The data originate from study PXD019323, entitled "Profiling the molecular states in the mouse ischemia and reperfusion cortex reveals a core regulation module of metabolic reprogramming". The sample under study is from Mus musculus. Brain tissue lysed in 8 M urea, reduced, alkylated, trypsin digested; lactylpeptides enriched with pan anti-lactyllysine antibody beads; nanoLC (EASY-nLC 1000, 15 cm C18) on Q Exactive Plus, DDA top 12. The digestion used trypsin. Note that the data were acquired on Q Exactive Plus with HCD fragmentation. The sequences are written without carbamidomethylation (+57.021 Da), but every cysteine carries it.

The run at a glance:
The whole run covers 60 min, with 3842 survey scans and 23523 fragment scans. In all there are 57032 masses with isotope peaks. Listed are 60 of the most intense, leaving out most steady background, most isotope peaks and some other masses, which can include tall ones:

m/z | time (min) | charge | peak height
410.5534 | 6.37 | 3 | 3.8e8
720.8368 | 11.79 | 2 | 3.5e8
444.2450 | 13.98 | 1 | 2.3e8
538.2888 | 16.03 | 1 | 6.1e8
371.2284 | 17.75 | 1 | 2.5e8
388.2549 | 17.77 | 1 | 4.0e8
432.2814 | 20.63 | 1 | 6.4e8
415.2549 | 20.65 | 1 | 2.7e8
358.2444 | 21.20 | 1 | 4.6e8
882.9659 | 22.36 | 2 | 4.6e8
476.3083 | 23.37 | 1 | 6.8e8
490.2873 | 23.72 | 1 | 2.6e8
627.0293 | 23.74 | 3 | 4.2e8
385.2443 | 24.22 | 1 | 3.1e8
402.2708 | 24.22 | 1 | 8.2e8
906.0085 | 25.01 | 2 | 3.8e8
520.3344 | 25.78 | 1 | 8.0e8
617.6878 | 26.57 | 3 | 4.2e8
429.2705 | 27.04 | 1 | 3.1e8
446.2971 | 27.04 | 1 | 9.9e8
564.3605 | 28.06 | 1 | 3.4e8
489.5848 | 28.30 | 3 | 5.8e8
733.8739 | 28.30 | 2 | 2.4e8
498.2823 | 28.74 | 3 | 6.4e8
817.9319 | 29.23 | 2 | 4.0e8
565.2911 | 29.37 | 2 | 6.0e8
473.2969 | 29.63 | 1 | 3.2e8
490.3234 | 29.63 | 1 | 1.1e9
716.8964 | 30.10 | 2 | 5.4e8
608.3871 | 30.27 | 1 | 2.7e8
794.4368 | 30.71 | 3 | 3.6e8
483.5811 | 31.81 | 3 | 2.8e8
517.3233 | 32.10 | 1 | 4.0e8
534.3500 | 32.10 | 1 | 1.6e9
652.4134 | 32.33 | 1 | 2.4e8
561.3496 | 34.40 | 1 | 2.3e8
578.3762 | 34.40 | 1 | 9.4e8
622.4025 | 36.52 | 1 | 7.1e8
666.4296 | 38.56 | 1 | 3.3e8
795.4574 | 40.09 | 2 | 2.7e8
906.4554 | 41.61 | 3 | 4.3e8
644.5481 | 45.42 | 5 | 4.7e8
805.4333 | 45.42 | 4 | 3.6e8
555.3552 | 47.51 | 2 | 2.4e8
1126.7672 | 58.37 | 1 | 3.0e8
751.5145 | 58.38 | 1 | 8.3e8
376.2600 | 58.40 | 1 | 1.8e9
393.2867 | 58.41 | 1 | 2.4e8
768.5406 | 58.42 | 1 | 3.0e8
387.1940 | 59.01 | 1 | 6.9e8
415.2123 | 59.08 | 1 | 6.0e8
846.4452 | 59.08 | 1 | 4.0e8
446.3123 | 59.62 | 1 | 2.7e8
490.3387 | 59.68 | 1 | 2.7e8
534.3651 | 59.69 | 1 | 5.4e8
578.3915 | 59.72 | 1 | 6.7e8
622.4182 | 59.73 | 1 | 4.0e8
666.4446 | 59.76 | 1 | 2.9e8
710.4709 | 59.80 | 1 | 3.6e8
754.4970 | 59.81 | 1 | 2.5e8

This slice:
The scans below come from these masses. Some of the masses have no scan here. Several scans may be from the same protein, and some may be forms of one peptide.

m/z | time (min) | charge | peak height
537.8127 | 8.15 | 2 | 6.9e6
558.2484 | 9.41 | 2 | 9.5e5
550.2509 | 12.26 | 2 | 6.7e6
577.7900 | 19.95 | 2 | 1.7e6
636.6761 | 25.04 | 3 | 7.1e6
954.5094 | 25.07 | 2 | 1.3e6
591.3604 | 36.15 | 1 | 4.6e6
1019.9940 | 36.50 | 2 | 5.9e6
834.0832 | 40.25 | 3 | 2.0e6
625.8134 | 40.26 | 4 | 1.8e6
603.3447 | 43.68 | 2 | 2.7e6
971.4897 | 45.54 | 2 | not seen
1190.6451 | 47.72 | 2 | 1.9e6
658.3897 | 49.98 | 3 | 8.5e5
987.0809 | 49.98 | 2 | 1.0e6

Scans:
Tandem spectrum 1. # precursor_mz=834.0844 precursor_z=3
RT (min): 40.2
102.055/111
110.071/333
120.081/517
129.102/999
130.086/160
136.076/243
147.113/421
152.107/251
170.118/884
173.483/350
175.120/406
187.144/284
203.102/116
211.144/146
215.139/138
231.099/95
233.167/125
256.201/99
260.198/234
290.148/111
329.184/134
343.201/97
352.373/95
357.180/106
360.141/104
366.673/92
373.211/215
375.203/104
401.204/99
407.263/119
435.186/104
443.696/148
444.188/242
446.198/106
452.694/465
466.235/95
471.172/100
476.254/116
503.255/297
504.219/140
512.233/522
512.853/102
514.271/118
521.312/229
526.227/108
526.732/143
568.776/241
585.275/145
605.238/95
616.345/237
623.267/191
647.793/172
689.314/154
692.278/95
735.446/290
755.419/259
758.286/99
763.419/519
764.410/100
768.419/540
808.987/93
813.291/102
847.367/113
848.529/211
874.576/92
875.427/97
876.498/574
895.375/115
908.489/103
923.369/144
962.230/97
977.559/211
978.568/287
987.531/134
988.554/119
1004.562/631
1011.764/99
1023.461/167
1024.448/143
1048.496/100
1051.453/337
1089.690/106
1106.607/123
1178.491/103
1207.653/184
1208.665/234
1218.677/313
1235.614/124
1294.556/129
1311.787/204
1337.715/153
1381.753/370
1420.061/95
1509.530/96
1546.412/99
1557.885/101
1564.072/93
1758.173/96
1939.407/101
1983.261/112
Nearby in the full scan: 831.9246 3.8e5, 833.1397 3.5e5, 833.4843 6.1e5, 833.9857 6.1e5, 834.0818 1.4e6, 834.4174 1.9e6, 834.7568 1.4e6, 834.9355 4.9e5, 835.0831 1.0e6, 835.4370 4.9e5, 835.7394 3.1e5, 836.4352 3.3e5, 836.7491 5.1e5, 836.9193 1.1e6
Best candidate: KYDTDHSGFIETEELK(+86.04)NFLK
Estimated probability: 0.90
Protein: Calbindin (Calb1, P12658)
Annotated peaks: Imm-E 102.055 | Imm-H 110.071 | Imm-F 120.081 | y1-H2O 129.102 | y1-NH3 130.086 | Imm-Y 136.076 | y1 147.113 | y2 260.198 | ETE internal 360.141 | NFL internal 375.203 | y3 407.263 | b8-H2O 2+ 443.696 | b8-NH3 2+ 444.188 | b8 2+ 452.694 | K(+86.04)NF internal 476.254 | y4 521.312 | b9 2+ 526.227 | b5 623.267 | b12-NH3 2+ 689.314 | y5 735.446 | b7 847.367 | y6 848.529 | y7 977.559 | a9 1023.461 | b9 1051.453 | y8 1106.607 | y9 1207.653 | y9 isotope 1208.665

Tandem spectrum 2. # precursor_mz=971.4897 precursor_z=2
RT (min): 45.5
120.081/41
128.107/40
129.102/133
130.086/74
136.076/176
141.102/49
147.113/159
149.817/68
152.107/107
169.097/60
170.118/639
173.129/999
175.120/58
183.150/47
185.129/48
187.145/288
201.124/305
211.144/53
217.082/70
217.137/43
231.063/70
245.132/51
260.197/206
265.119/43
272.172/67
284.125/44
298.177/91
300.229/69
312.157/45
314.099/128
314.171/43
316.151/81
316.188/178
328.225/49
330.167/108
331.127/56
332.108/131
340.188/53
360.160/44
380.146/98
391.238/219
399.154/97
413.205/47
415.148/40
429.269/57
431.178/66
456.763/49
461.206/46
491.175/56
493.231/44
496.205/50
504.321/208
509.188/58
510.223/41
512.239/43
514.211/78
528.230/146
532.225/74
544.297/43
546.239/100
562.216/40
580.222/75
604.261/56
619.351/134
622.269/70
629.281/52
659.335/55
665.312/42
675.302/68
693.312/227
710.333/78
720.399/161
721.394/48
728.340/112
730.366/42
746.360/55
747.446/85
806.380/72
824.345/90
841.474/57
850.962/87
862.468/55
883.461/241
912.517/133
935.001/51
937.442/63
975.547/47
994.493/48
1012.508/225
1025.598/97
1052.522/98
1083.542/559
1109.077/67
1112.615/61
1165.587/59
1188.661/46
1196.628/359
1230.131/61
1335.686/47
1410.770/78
Best candidate: TVDDTK(+86.04)LAEYTDLMLK
Estimated probability: 0.90
Protein: Calbindin (Calb1, P12658)
Annotated peaks: y1-H2O 129.102 | y1-NH3 130.086 | Imm-Y 136.076 | y1 147.113 | a2 173.129 | LA internal 185.129 | b2 201.124 | DT internal 217.082 | LM-CO internal 217.137 | DD internal 231.063 | LM internal 245.132 | y2 260.197 | YT internal 265.119 | TK(+86.04)-H2O internal 298.177 | K(+86.04)L-CO internal 300.229 | TDL-H2O internal 312.157 | DDT-H2O internal 314.099 | LAE internal 314.171 | b3 316.151 | TK(+86.04) internal 316.188 | K(+86.04)L internal 328.225 | TDL internal 330.167 | DDT internal 332.108 | DLM internal 360.160 | YTD internal 380.146 | y3 391.238 | TK(+86.04)L internal 429.269 | b4 431.178 | TDLM internal 461.206 | YTDL internal 493.231 | y4 504.321 | EYTD internal 509.188 | b5-H2O 514.211 | b5 532.225 | DTK(+86.04)L internal 544.297 | DDTK(+86.04) internal 546.239 | y5 619.351 | y6 720.399 | b6-H2O 728.340 | b6 746.360 | y7 883.461 | y8-H2O 994.493 | y8 1012.508 | y9 1083.542 | y10 1196.628 | y11 1410.770

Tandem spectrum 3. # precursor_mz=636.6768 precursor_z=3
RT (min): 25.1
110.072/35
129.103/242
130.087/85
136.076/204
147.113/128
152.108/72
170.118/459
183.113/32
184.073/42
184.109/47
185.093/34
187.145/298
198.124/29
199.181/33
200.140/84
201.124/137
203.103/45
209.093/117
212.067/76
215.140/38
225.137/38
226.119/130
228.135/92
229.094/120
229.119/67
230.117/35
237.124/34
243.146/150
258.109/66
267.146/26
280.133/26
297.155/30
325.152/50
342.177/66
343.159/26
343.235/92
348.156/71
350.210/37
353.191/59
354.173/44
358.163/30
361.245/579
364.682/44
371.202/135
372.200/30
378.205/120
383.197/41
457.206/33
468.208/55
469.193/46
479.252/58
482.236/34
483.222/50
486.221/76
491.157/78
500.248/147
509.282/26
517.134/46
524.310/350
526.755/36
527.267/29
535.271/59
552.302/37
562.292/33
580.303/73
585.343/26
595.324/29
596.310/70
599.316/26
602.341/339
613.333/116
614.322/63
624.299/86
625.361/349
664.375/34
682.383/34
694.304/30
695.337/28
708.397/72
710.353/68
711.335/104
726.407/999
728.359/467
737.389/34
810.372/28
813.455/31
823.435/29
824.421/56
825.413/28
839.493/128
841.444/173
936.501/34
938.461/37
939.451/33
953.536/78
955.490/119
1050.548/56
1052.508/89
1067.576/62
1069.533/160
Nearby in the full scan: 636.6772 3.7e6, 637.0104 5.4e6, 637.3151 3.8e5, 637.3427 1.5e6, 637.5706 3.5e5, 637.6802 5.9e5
Best candidate: NKQELDINNITTYK(+86.04)K
Estimated probability: 0.90
Protein: Calbindin (Calb1, P12658)
Annotated peaks: y1-H2O 129.103 | y1-NH3 130.087 | Imm-Y 136.076 | y1 147.113 | TT-H2O internal 185.093 | IT-CO internal 187.145 | IN-CO internal 200.140 | LD-CO internal 201.124 | TT internal 203.103 | IT internal 215.140 | b2-H2O 225.137 | b2-NH3 226.119 | IN internal 228.135 | NN internal 229.094 | LD internal 229.119 | QE-CO internal 230.117 | b2 243.146 | QE internal 258.109 | INN internal 342.177 | y2-H2O 343.235 | YK(+86.04)-CO internal 350.210 | b3-H2O 353.191 | ELD internal 358.163 | y2 361.245 | b6 2+ 364.682 | b3 371.202 | YK(+86.04) internal 378.205 | DINN internal 457.206 | TYK(+86.04) internal 479.252 | b4-H2O 482.236 | b4-NH3 483.222 | QELD internal 486.221 | b4 500.248 | y3 524.310 | b9-NH3 2+ 526.755 | b9 2+ 535.271 | TTYK(+86.04) internal 580.303 | b5-H2O 595.324 | b5-NH3 596.310 | b5 613.333 | y4 625.361 | y5-H2O 708.397 | b6-H2O 710.353 | b6-NH3 711.335 | y5 726.407 | b6 728.359 | a7 813.455 | b7-H2O 823.435 | b7-NH3 824.421 | y6 839.493 | b7 841.444 | y7-NH3 936.501 | b8-NH3 938.461 | y7 953.536 | b8 955.490 | y8-NH3 1050.548 | b9-NH3 1052.508 | y8 1067.576 | b9 1069.533

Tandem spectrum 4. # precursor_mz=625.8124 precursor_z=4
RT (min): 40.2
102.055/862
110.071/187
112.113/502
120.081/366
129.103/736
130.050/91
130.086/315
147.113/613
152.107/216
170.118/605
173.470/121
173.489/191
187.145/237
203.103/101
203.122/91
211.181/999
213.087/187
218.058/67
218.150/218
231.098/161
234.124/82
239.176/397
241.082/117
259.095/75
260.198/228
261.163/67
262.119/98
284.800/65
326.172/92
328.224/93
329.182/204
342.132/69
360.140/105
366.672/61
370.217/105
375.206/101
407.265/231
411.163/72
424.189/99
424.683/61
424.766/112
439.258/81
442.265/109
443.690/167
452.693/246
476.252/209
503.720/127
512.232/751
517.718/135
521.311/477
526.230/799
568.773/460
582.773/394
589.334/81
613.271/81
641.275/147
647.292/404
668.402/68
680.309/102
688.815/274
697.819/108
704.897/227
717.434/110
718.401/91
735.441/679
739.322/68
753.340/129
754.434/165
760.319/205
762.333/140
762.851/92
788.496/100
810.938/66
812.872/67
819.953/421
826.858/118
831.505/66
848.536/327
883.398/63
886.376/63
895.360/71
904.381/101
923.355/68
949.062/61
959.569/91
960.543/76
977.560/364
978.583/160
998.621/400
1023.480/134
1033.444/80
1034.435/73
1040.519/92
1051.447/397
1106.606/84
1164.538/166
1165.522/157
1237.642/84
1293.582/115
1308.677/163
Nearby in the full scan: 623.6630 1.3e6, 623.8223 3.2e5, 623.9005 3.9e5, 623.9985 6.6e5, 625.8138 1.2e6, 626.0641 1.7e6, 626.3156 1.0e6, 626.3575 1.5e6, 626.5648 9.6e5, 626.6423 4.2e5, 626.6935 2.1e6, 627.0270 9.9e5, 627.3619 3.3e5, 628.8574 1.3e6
The same neutral mass as scan 1, at another charge and at about the same time. Recurring here: scan 1's y1, y2, y3, y4, y5, y6, y7 and y8.
Best candidate: KYDTDHSGFIETEELK(+86.04)NFLK
Estimated probability: 0.90
Protein: Calbindin (Calb1, P12658)
Annotated peaks: Imm-E 102.055 | Imm-H 110.071 | Imm-F 120.081 | y1-H2O 129.103 | y1-NH3 130.086 | y1 147.113 | ET-CO internal 203.103 | ET-H2O internal 213.087 | ET internal 231.098 | NF-CO internal 234.124 | EE-H2O internal 241.082 | EE internal 259.095 | y2 260.198 | y4 2+ 261.163 | NF internal 262.119 | LK(+86.04) internal 328.224 | K(+86.04)N internal 329.182 | ETE-H2O internal 342.132 | ETE internal 360.140 | NFL internal 375.206 | y3 407.265 | b7 2+ 424.189 | y6 2+ 424.766 | LK(+86.04)N internal 442.265 | b8-H2O 2+ 443.690 | b8 2+ 452.693 | K(+86.04)NF internal 476.252 | b9-NH3 2+ 517.718 | y4 521.311 | b9 2+ 526.230 | b10 2+ 582.773 | LK(+86.04)NF internal 589.334 | b11 2+ 647.292 | b12-H2O 2+ 688.815 | b12 2+ 697.819 | y5-NH3 718.401 | y5 735.441 | b13-H2O 2+ 753.340 | b6 760.319 | b13 2+ 762.333 | b14 2+ 826.858 | y6-NH3 831.505 | y6 848.536 | b15 2+ 883.398 | b8-H2O 886.376 | b8 904.381 | y7-H2O 959.569 | y7-NH3 960.543 | y7 977.560 | b9-H2O 1033.444 | b9-NH3 1034.435 | b9 1051.447 | y8 1106.606 | b10 1164.538 | b11 1293.582

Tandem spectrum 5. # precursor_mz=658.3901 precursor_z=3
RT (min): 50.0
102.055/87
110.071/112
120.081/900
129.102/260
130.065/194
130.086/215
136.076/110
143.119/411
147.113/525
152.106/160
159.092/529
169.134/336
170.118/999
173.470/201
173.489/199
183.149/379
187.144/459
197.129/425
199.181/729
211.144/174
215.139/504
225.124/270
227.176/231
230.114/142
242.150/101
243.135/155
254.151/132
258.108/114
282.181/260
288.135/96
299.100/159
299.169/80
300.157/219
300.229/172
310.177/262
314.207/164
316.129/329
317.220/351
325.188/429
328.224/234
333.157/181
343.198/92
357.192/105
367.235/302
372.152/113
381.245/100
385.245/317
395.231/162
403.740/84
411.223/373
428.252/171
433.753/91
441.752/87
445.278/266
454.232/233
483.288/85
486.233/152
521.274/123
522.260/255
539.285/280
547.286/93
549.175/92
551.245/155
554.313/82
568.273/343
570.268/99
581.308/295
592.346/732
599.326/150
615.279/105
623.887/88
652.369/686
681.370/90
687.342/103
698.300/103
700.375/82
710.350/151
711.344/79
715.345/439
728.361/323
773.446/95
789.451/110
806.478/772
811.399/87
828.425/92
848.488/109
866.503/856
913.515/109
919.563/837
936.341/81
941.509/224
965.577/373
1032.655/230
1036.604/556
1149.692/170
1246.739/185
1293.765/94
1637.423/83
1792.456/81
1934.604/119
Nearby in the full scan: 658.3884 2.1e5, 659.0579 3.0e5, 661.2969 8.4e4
Best candidate: LLPVQENFLLK(+86.04)FQGIK
Estimated probability: 0.90
Protein: Calbindin (Calb1, P12658)
Annotated peaks: Imm-E 102.055 | Imm-F 120.081 | y1-H2O 129.102 | y1-NH3 130.086 | y1 147.113 | a2 199.181 | b2 227.176 | y3 317.220 | PVQ internal 325.188 | FQG internal 333.157 | QEN internal 372.152 | y6-NH3 2+ 395.231 | y6 2+ 403.740 | y4-NH3 428.252 | y4 445.278 | PVQE internal 454.232 | K(+86.04)FQG internal 547.286 | PVQEN internal 568.273 | y5 592.346 | PVQENF internal 715.345 | y6-NH3 789.451 | y6 806.478 | a8 913.515 | y7 919.563 | b8 941.509 | y8 1032.655 | y10 1293.765

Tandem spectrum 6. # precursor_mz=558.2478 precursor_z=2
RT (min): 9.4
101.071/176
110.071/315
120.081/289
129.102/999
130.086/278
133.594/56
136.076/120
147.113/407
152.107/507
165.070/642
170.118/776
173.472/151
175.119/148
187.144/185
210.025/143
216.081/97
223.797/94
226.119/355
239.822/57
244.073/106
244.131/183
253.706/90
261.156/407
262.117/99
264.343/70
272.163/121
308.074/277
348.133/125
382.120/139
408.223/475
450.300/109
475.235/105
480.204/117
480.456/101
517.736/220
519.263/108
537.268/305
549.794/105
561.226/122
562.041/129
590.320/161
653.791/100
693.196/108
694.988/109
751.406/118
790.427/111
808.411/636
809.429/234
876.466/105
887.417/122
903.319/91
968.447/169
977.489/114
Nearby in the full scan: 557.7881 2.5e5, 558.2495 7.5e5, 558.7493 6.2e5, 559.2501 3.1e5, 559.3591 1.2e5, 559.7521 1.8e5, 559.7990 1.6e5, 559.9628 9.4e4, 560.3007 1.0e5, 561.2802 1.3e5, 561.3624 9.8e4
Best candidate: M(+15.99)CGK(+86.04)EFNK
Estimated probability: 0.90
Protein: Calbindin (Calb1, P12658)
Annotated peaks: Imm-F 120.081 | y1-H2O 129.102 | y1-NH3 130.086 | y1 147.113 | b2-CH4SO 244.073 | y2-NH3 244.131 | y2 261.156 | b2 308.074 | y3 408.223 | y4-H2O 519.263 | y4 537.268 | b4-H2O 561.226 | y5 751.406 | y6 808.411 | y7 968.447

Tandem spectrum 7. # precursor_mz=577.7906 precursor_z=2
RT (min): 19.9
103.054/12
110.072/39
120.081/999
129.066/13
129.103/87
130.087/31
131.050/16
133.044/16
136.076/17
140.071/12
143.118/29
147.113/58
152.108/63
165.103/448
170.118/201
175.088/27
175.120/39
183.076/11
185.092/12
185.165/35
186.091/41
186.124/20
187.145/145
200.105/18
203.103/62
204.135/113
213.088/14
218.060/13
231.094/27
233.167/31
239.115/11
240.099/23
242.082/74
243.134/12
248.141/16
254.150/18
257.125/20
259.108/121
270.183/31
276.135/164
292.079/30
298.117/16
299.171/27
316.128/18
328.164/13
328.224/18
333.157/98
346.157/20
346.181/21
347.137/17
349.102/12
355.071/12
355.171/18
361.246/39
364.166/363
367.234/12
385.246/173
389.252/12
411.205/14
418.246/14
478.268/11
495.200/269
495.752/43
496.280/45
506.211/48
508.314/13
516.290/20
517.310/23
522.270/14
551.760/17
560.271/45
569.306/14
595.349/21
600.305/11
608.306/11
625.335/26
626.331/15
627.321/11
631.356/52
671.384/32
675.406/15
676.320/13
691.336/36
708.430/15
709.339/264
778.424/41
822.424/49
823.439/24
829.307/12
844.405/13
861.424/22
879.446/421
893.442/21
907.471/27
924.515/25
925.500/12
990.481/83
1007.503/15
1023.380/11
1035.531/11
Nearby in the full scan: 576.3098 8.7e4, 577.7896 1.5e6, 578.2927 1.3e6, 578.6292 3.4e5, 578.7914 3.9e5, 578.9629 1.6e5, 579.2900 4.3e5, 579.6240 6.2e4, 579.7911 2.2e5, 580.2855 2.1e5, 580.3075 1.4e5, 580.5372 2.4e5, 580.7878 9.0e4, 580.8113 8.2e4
Best candidate: FQGIK(+86.04)MCGK
Estimated probability: 0.90
Protein: Calbindin (Calb1, P12658)
Annotated peaks: Imm-F 120.081 | y1-H2O 129.103 | y1-NH3 130.087 | Imm-C(cam) 133.044 | y1 147.113 | y2-H2O 186.124 | y2 204.135 | CG internal 218.060 | a2 248.141 | b2-NH3 259.108 | b2 276.135 | MC internal 292.079 | QGI internal 299.171 | b3-NH3 316.128 | IK(+86.04) internal 328.224 | b3 333.157 | y3-H2O 346.157 | K(+86.04)M internal 346.181 | y3-NH3 347.137 | MCG internal 349.102 | y5 2+ 355.171 | y3 364.166 | GIK(+86.04) internal 385.246 | K(+86.04)MC internal 506.211 | GIK(+86.04)M internal 516.290 | y5 709.339 | y6 822.424 | y7 879.446 | y8-NH3 990.481 | y8 1007.503

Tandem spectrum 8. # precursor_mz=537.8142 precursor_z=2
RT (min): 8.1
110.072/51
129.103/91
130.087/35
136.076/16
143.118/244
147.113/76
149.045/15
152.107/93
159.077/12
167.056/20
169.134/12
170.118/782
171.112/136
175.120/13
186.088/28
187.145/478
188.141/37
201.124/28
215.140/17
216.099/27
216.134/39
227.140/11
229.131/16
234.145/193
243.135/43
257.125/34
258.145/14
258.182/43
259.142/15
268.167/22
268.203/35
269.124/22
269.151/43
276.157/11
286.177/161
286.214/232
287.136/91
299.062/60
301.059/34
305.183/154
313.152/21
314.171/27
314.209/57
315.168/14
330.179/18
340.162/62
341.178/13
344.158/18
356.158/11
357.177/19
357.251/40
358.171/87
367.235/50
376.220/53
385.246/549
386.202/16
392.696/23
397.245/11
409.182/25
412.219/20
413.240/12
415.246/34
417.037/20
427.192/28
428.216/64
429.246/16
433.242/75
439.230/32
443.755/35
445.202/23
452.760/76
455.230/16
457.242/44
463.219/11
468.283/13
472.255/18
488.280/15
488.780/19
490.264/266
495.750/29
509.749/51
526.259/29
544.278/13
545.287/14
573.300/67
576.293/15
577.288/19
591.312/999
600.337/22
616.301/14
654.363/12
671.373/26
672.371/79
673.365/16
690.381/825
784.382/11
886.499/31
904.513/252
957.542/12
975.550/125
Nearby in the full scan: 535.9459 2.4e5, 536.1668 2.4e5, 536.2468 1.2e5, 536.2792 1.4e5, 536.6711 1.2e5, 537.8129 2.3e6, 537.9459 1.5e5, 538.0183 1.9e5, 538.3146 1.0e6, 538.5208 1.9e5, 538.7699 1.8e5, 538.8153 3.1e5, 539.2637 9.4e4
Best candidate: VAK(+86.04)VTGGAASK
Estimated probability: 0.90
Protein: Large ribosomal subunit protein uL29 (Rpl35, Q6ZWV7)
Annotated peaks: y1-H2O 129.103 | y1-NH3 130.087 | a2 143.118 | y1 147.113 | TG internal 159.077 | b2 171.112 | GGA internal 186.088 | VT internal 201.124 | TGG internal 216.099 | y2-H2O 216.134 | y2 234.145 | GGAA internal 257.125 | VTG internal 258.145 | AK(+86.04)-CO internal 258.182 | AK(+86.04) internal 286.177 | K(+86.04)V-CO internal 286.214 | TGGA internal 287.136 | y3 305.183 | K(+86.04)V internal 314.209 | VTGG internal 315.168 | a3 357.251 | b3-H2O 367.235 | y4 376.220 | b3 385.246 | y5 433.242 | y9-H2O 2+ 443.755 | y9 2+ 452.760 | y6-H2O 472.255 | y10 2+ 488.280 | y6 490.264 | y7-H2O 573.300 | y7 591.312 | y8-H2O 672.371 | y8 690.381 | y9-H2O 886.499 | y9 904.513 | y10-H2O 957.542 | y10 975.550

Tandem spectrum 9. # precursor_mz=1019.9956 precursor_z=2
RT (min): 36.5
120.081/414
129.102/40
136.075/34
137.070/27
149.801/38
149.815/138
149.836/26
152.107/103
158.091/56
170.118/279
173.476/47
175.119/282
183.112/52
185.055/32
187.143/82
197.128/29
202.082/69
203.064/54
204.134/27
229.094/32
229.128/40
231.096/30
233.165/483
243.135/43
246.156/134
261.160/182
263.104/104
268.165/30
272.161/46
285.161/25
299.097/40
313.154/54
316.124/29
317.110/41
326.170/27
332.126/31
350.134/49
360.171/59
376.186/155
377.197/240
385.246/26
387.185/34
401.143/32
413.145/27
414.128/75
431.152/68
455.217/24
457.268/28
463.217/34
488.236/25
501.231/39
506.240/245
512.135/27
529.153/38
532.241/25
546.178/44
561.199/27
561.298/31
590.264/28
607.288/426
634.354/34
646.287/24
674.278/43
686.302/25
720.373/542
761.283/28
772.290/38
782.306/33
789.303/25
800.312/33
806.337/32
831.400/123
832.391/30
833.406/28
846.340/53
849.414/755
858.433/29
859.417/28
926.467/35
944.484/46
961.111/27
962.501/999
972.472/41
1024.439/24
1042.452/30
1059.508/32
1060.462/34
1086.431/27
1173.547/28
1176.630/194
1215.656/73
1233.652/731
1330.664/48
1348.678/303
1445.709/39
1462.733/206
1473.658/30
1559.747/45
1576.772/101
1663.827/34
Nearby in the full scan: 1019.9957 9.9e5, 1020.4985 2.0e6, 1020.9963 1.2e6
Best candidate: LFDSNNDGK(+86.04)LELTEMAR
Estimated probability: 0.90
Protein: Calbindin (Calb1, P12658)
Annotated peaks: Imm-F 120.081 | y1-NH3 158.091 | y1 175.119 | DS-H2O internal 185.055 | SN internal 202.082 | DS internal 203.064 | NN internal 229.094 | y2-NH3 229.128 | TE internal 231.096 | a2 233.165 | LE internal 243.135 | y2 246.156 | b2 261.160 | FD internal 263.104 | GK(+86.04) internal 272.161 | DSN-H2O internal 299.097 | SNN internal 316.124 | DSN internal 317.110 | EMA internal 332.126 | FDS internal 350.134 | y3-NH3 360.171 | b3 376.186 | y3 377.197 | GK(+86.04)L internal 385.246 | DGK(+86.04) internal 387.185 | NNDG internal 401.143 | DSNN internal 431.152 | K(+86.04)LE internal 457.268 | b4 463.217 | NDGK(+86.04) internal 501.231 | y4 506.240 | y5-NH3 590.264 | y5 607.288 | b6-NH3 674.278 | y6 720.373 | b7-NH3 789.303 | b7 806.337 | y7-H2O 831.400 | y7 849.414 | y8-H2O 944.484 | y8 962.501 | b9-NH3 1060.462 | b10-NH3 1173.547 | y9 1176.630 | y10 1233.652 | y11-H2O 1330.664 | y11 1348.678 | y12-NH3 1445.709 | y12 1462.733 | y13-NH3 1559.747 | y13 1576.772

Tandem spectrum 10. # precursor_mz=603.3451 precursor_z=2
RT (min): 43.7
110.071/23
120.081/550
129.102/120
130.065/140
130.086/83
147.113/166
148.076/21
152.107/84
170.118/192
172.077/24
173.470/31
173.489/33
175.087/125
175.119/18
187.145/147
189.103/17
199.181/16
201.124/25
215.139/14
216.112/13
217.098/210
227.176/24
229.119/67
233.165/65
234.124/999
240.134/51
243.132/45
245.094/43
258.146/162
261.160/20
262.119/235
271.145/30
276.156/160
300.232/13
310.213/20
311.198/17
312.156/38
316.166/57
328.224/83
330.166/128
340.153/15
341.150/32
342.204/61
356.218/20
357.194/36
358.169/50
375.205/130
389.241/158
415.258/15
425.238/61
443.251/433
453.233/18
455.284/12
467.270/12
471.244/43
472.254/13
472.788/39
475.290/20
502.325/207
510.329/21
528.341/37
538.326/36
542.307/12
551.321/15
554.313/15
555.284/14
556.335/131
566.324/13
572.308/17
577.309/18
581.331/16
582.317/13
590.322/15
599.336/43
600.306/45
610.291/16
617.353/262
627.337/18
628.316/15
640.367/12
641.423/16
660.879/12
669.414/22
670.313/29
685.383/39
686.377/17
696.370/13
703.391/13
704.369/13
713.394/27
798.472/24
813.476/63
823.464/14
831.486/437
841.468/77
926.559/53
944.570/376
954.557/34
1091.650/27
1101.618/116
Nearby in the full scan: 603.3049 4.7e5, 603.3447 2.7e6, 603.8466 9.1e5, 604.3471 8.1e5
Best candidate: NFLK(+86.04)DLLEK
Estimated probability: 0.90
Protein: Calbindin (Calb1, P12658)
Annotated peaks: Imm-F 120.081 | y1-H2O 129.102 | y1-NH3 130.086 | y1 147.113 | LL-CO internal 199.181 | DL-CO internal 201.124 | LE-CO internal 215.139 | LL internal 227.176 | DL internal 229.119 | FL-CO internal 233.165 | a2 234.124 | LE internal 243.132 | b2-NH3 245.094 | y2-H2O 258.146 | FL internal 261.160 | b2 262.119 | y2 276.156 | LK(+86.04)-CO internal 300.232 | LK(+86.04) internal 328.224 | K(+86.04)D internal 330.166 | DLL internal 342.204 | LLE internal 356.218 | b3-H2O 357.194 | b3 375.205 | y3 389.241 | LK(+86.04)D internal 443.251 | DLLE internal 471.244 | y7 2+ 472.788 | FLK(+86.04) internal 475.290 | y4 502.325 | LK(+86.04)DL internal 556.335 | b4-NH3 572.308 | FLK(+86.04)D internal 590.322 | y5-H2O 599.336 | y5 617.353 | b5 704.369 | y6-H2O 813.476 | y6 831.486 | y7-H2O 926.559 | y7 944.570

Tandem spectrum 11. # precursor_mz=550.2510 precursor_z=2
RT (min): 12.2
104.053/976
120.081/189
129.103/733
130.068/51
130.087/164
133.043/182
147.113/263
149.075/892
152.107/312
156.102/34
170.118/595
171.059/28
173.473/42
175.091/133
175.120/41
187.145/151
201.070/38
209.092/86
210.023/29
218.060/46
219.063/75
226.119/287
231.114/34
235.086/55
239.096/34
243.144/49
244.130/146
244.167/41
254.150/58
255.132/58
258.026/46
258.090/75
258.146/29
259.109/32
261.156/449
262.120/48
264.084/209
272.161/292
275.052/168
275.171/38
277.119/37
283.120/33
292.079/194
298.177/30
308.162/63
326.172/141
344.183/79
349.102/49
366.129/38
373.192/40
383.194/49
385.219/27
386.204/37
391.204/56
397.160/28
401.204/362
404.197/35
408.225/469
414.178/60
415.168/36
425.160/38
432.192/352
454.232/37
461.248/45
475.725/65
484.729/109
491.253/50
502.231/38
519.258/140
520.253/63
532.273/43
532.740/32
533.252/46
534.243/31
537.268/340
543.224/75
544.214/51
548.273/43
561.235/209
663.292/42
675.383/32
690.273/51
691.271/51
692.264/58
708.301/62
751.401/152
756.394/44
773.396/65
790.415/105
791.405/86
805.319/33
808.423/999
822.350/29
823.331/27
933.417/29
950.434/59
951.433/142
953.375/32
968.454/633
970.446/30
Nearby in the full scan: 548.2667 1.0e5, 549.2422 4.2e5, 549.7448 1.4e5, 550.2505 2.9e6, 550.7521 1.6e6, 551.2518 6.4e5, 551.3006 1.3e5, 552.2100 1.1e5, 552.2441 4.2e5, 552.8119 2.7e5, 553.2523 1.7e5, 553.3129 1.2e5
Relative to scan 6, the neutral mass is about 15.99 Da lighter. The peaks in common include scan 6's y1, y2, y3, y4, y5, y6 and y7. Shifted by that mass: scan 6's b2 to 292.079.
Best candidate: MCGK(+86.04)EFNK
Estimated probability: 0.90
Protein: Calbindin (Calb1, P12658)
Annotated peaks: Imm-M 104.053 | Imm-F 120.081 | y1-H2O 129.103 | y1-NH3 130.087 | Imm-C(cam) 133.043 | y1 147.113 | CG internal 218.060 | y2-H2O 243.144 | y2-NH3 244.130 | GK(+86.04)-CO internal 244.167 | EF-H2O internal 259.109 | y2 261.156 | FN internal 262.120 | a2 264.084 | GK(+86.04) internal 272.161 | EF internal 277.119 | b2 292.079 | K(+86.04)E-H2O internal 326.172 | K(+86.04)E internal 344.183 | b3 349.102 | GK(+86.04)E-H2O internal 383.194 | GK(+86.04)E internal 401.204 | y3 408.225 | CGK(+86.04) internal 432.192 | y7-H2O 2+ 475.725 | y7 2+ 484.729 | K(+86.04)EF internal 491.253 | y4-H2O 519.258 | y4 537.268 | GK(+86.04)EF internal 548.273 | CGK(+86.04)E internal 561.235 | y5 751.401 | y6-H2O 790.415 | y6 808.423 | y7-H2O 950.434 | y7-NH3 951.433 | y7 968.454

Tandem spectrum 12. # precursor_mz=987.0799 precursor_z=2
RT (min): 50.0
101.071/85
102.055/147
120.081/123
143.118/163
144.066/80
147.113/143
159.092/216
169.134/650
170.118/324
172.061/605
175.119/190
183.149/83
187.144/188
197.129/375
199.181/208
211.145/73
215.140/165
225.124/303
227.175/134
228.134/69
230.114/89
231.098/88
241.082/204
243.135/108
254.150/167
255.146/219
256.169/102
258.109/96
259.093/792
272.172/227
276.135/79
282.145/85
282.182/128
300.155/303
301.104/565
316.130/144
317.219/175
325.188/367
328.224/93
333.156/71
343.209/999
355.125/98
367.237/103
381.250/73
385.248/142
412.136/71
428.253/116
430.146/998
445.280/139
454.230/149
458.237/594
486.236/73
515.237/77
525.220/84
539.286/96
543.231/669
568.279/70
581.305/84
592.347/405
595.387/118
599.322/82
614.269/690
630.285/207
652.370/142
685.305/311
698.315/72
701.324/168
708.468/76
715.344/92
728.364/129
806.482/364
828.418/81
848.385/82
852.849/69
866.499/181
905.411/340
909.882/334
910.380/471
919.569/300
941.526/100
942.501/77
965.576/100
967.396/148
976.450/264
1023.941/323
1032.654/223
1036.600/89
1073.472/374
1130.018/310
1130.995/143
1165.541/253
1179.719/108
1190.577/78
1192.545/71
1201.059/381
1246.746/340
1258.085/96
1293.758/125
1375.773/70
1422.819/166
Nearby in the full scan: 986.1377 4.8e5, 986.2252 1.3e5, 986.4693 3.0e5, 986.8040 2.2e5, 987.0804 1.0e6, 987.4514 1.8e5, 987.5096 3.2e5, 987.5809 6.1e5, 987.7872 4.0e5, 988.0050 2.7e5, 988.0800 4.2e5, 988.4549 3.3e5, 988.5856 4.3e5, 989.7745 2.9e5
Best candidate: LLPVQENFLLK(+86.04)FQGIK
Estimated probability: 0.40
Other candidates: something unlisted, 0.60
Protein: Calbindin (Calb1, P12658), if the peptide is right
Annotated peaks: Imm-Q 101.071 | Imm-E 102.055 | Imm-F 120.081 | y1 147.113 | a2 199.181 | b2 227.175 | y3 317.219 | y4-NH3 428.253 | y4 445.280 | y5 592.347 | y6 806.482 | y7 919.569 | b8 941.526 | y8 1032.654 | b9-H2O 1036.600 | y9 1179.719 | y10 1293.758 | y11 1422.819

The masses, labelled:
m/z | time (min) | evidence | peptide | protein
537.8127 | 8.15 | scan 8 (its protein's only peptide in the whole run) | VAK(+86.04)VTGGAASK | Rpl35 (rests on one peptide)
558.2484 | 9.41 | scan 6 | M(+15.99)CGK(+86.04)EFNK | Calb1
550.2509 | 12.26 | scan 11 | MCGK(+86.04)EFNK | Calb1
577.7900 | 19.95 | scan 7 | FQGIK(+86.04)MCGK | Calb1
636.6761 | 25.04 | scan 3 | NKQELDINNITTYK(+86.04)K | Calb1
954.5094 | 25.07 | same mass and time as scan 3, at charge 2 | NKQELDINNITTYK(+86.04)K | Calb1
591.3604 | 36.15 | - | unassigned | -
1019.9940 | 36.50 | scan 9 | LFDSNNDGK(+86.04)LELTEMAR | Calb1
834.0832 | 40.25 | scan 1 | KYDTDHSGFIETEELK(+86.04)NFLK | Calb1
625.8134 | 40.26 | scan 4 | KYDTDHSGFIETEELK(+86.04)NFLK | Calb1
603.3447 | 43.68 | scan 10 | NFLK(+86.04)DLLEK | Calb1
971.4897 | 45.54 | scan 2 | TVDDTK(+86.04)LAEYTDLMLK | Calb1
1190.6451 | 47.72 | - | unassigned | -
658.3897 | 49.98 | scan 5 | LLPVQENFLLK(+86.04)FQGIK | Calb1
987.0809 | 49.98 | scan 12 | LLPVQENFLLK(+86.04)FQGIK (only a guess) | Calb1, if the peptide is right

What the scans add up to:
- Scans 1, 2, 3, 4, 5, 6, 7, 9, 10 and 11: 8 peptides of Calbindin (Calb1, P12658). These scans cover residues 109-133, 137-193 and 222-236 of its 261 residues. Scan 12 may belong here too.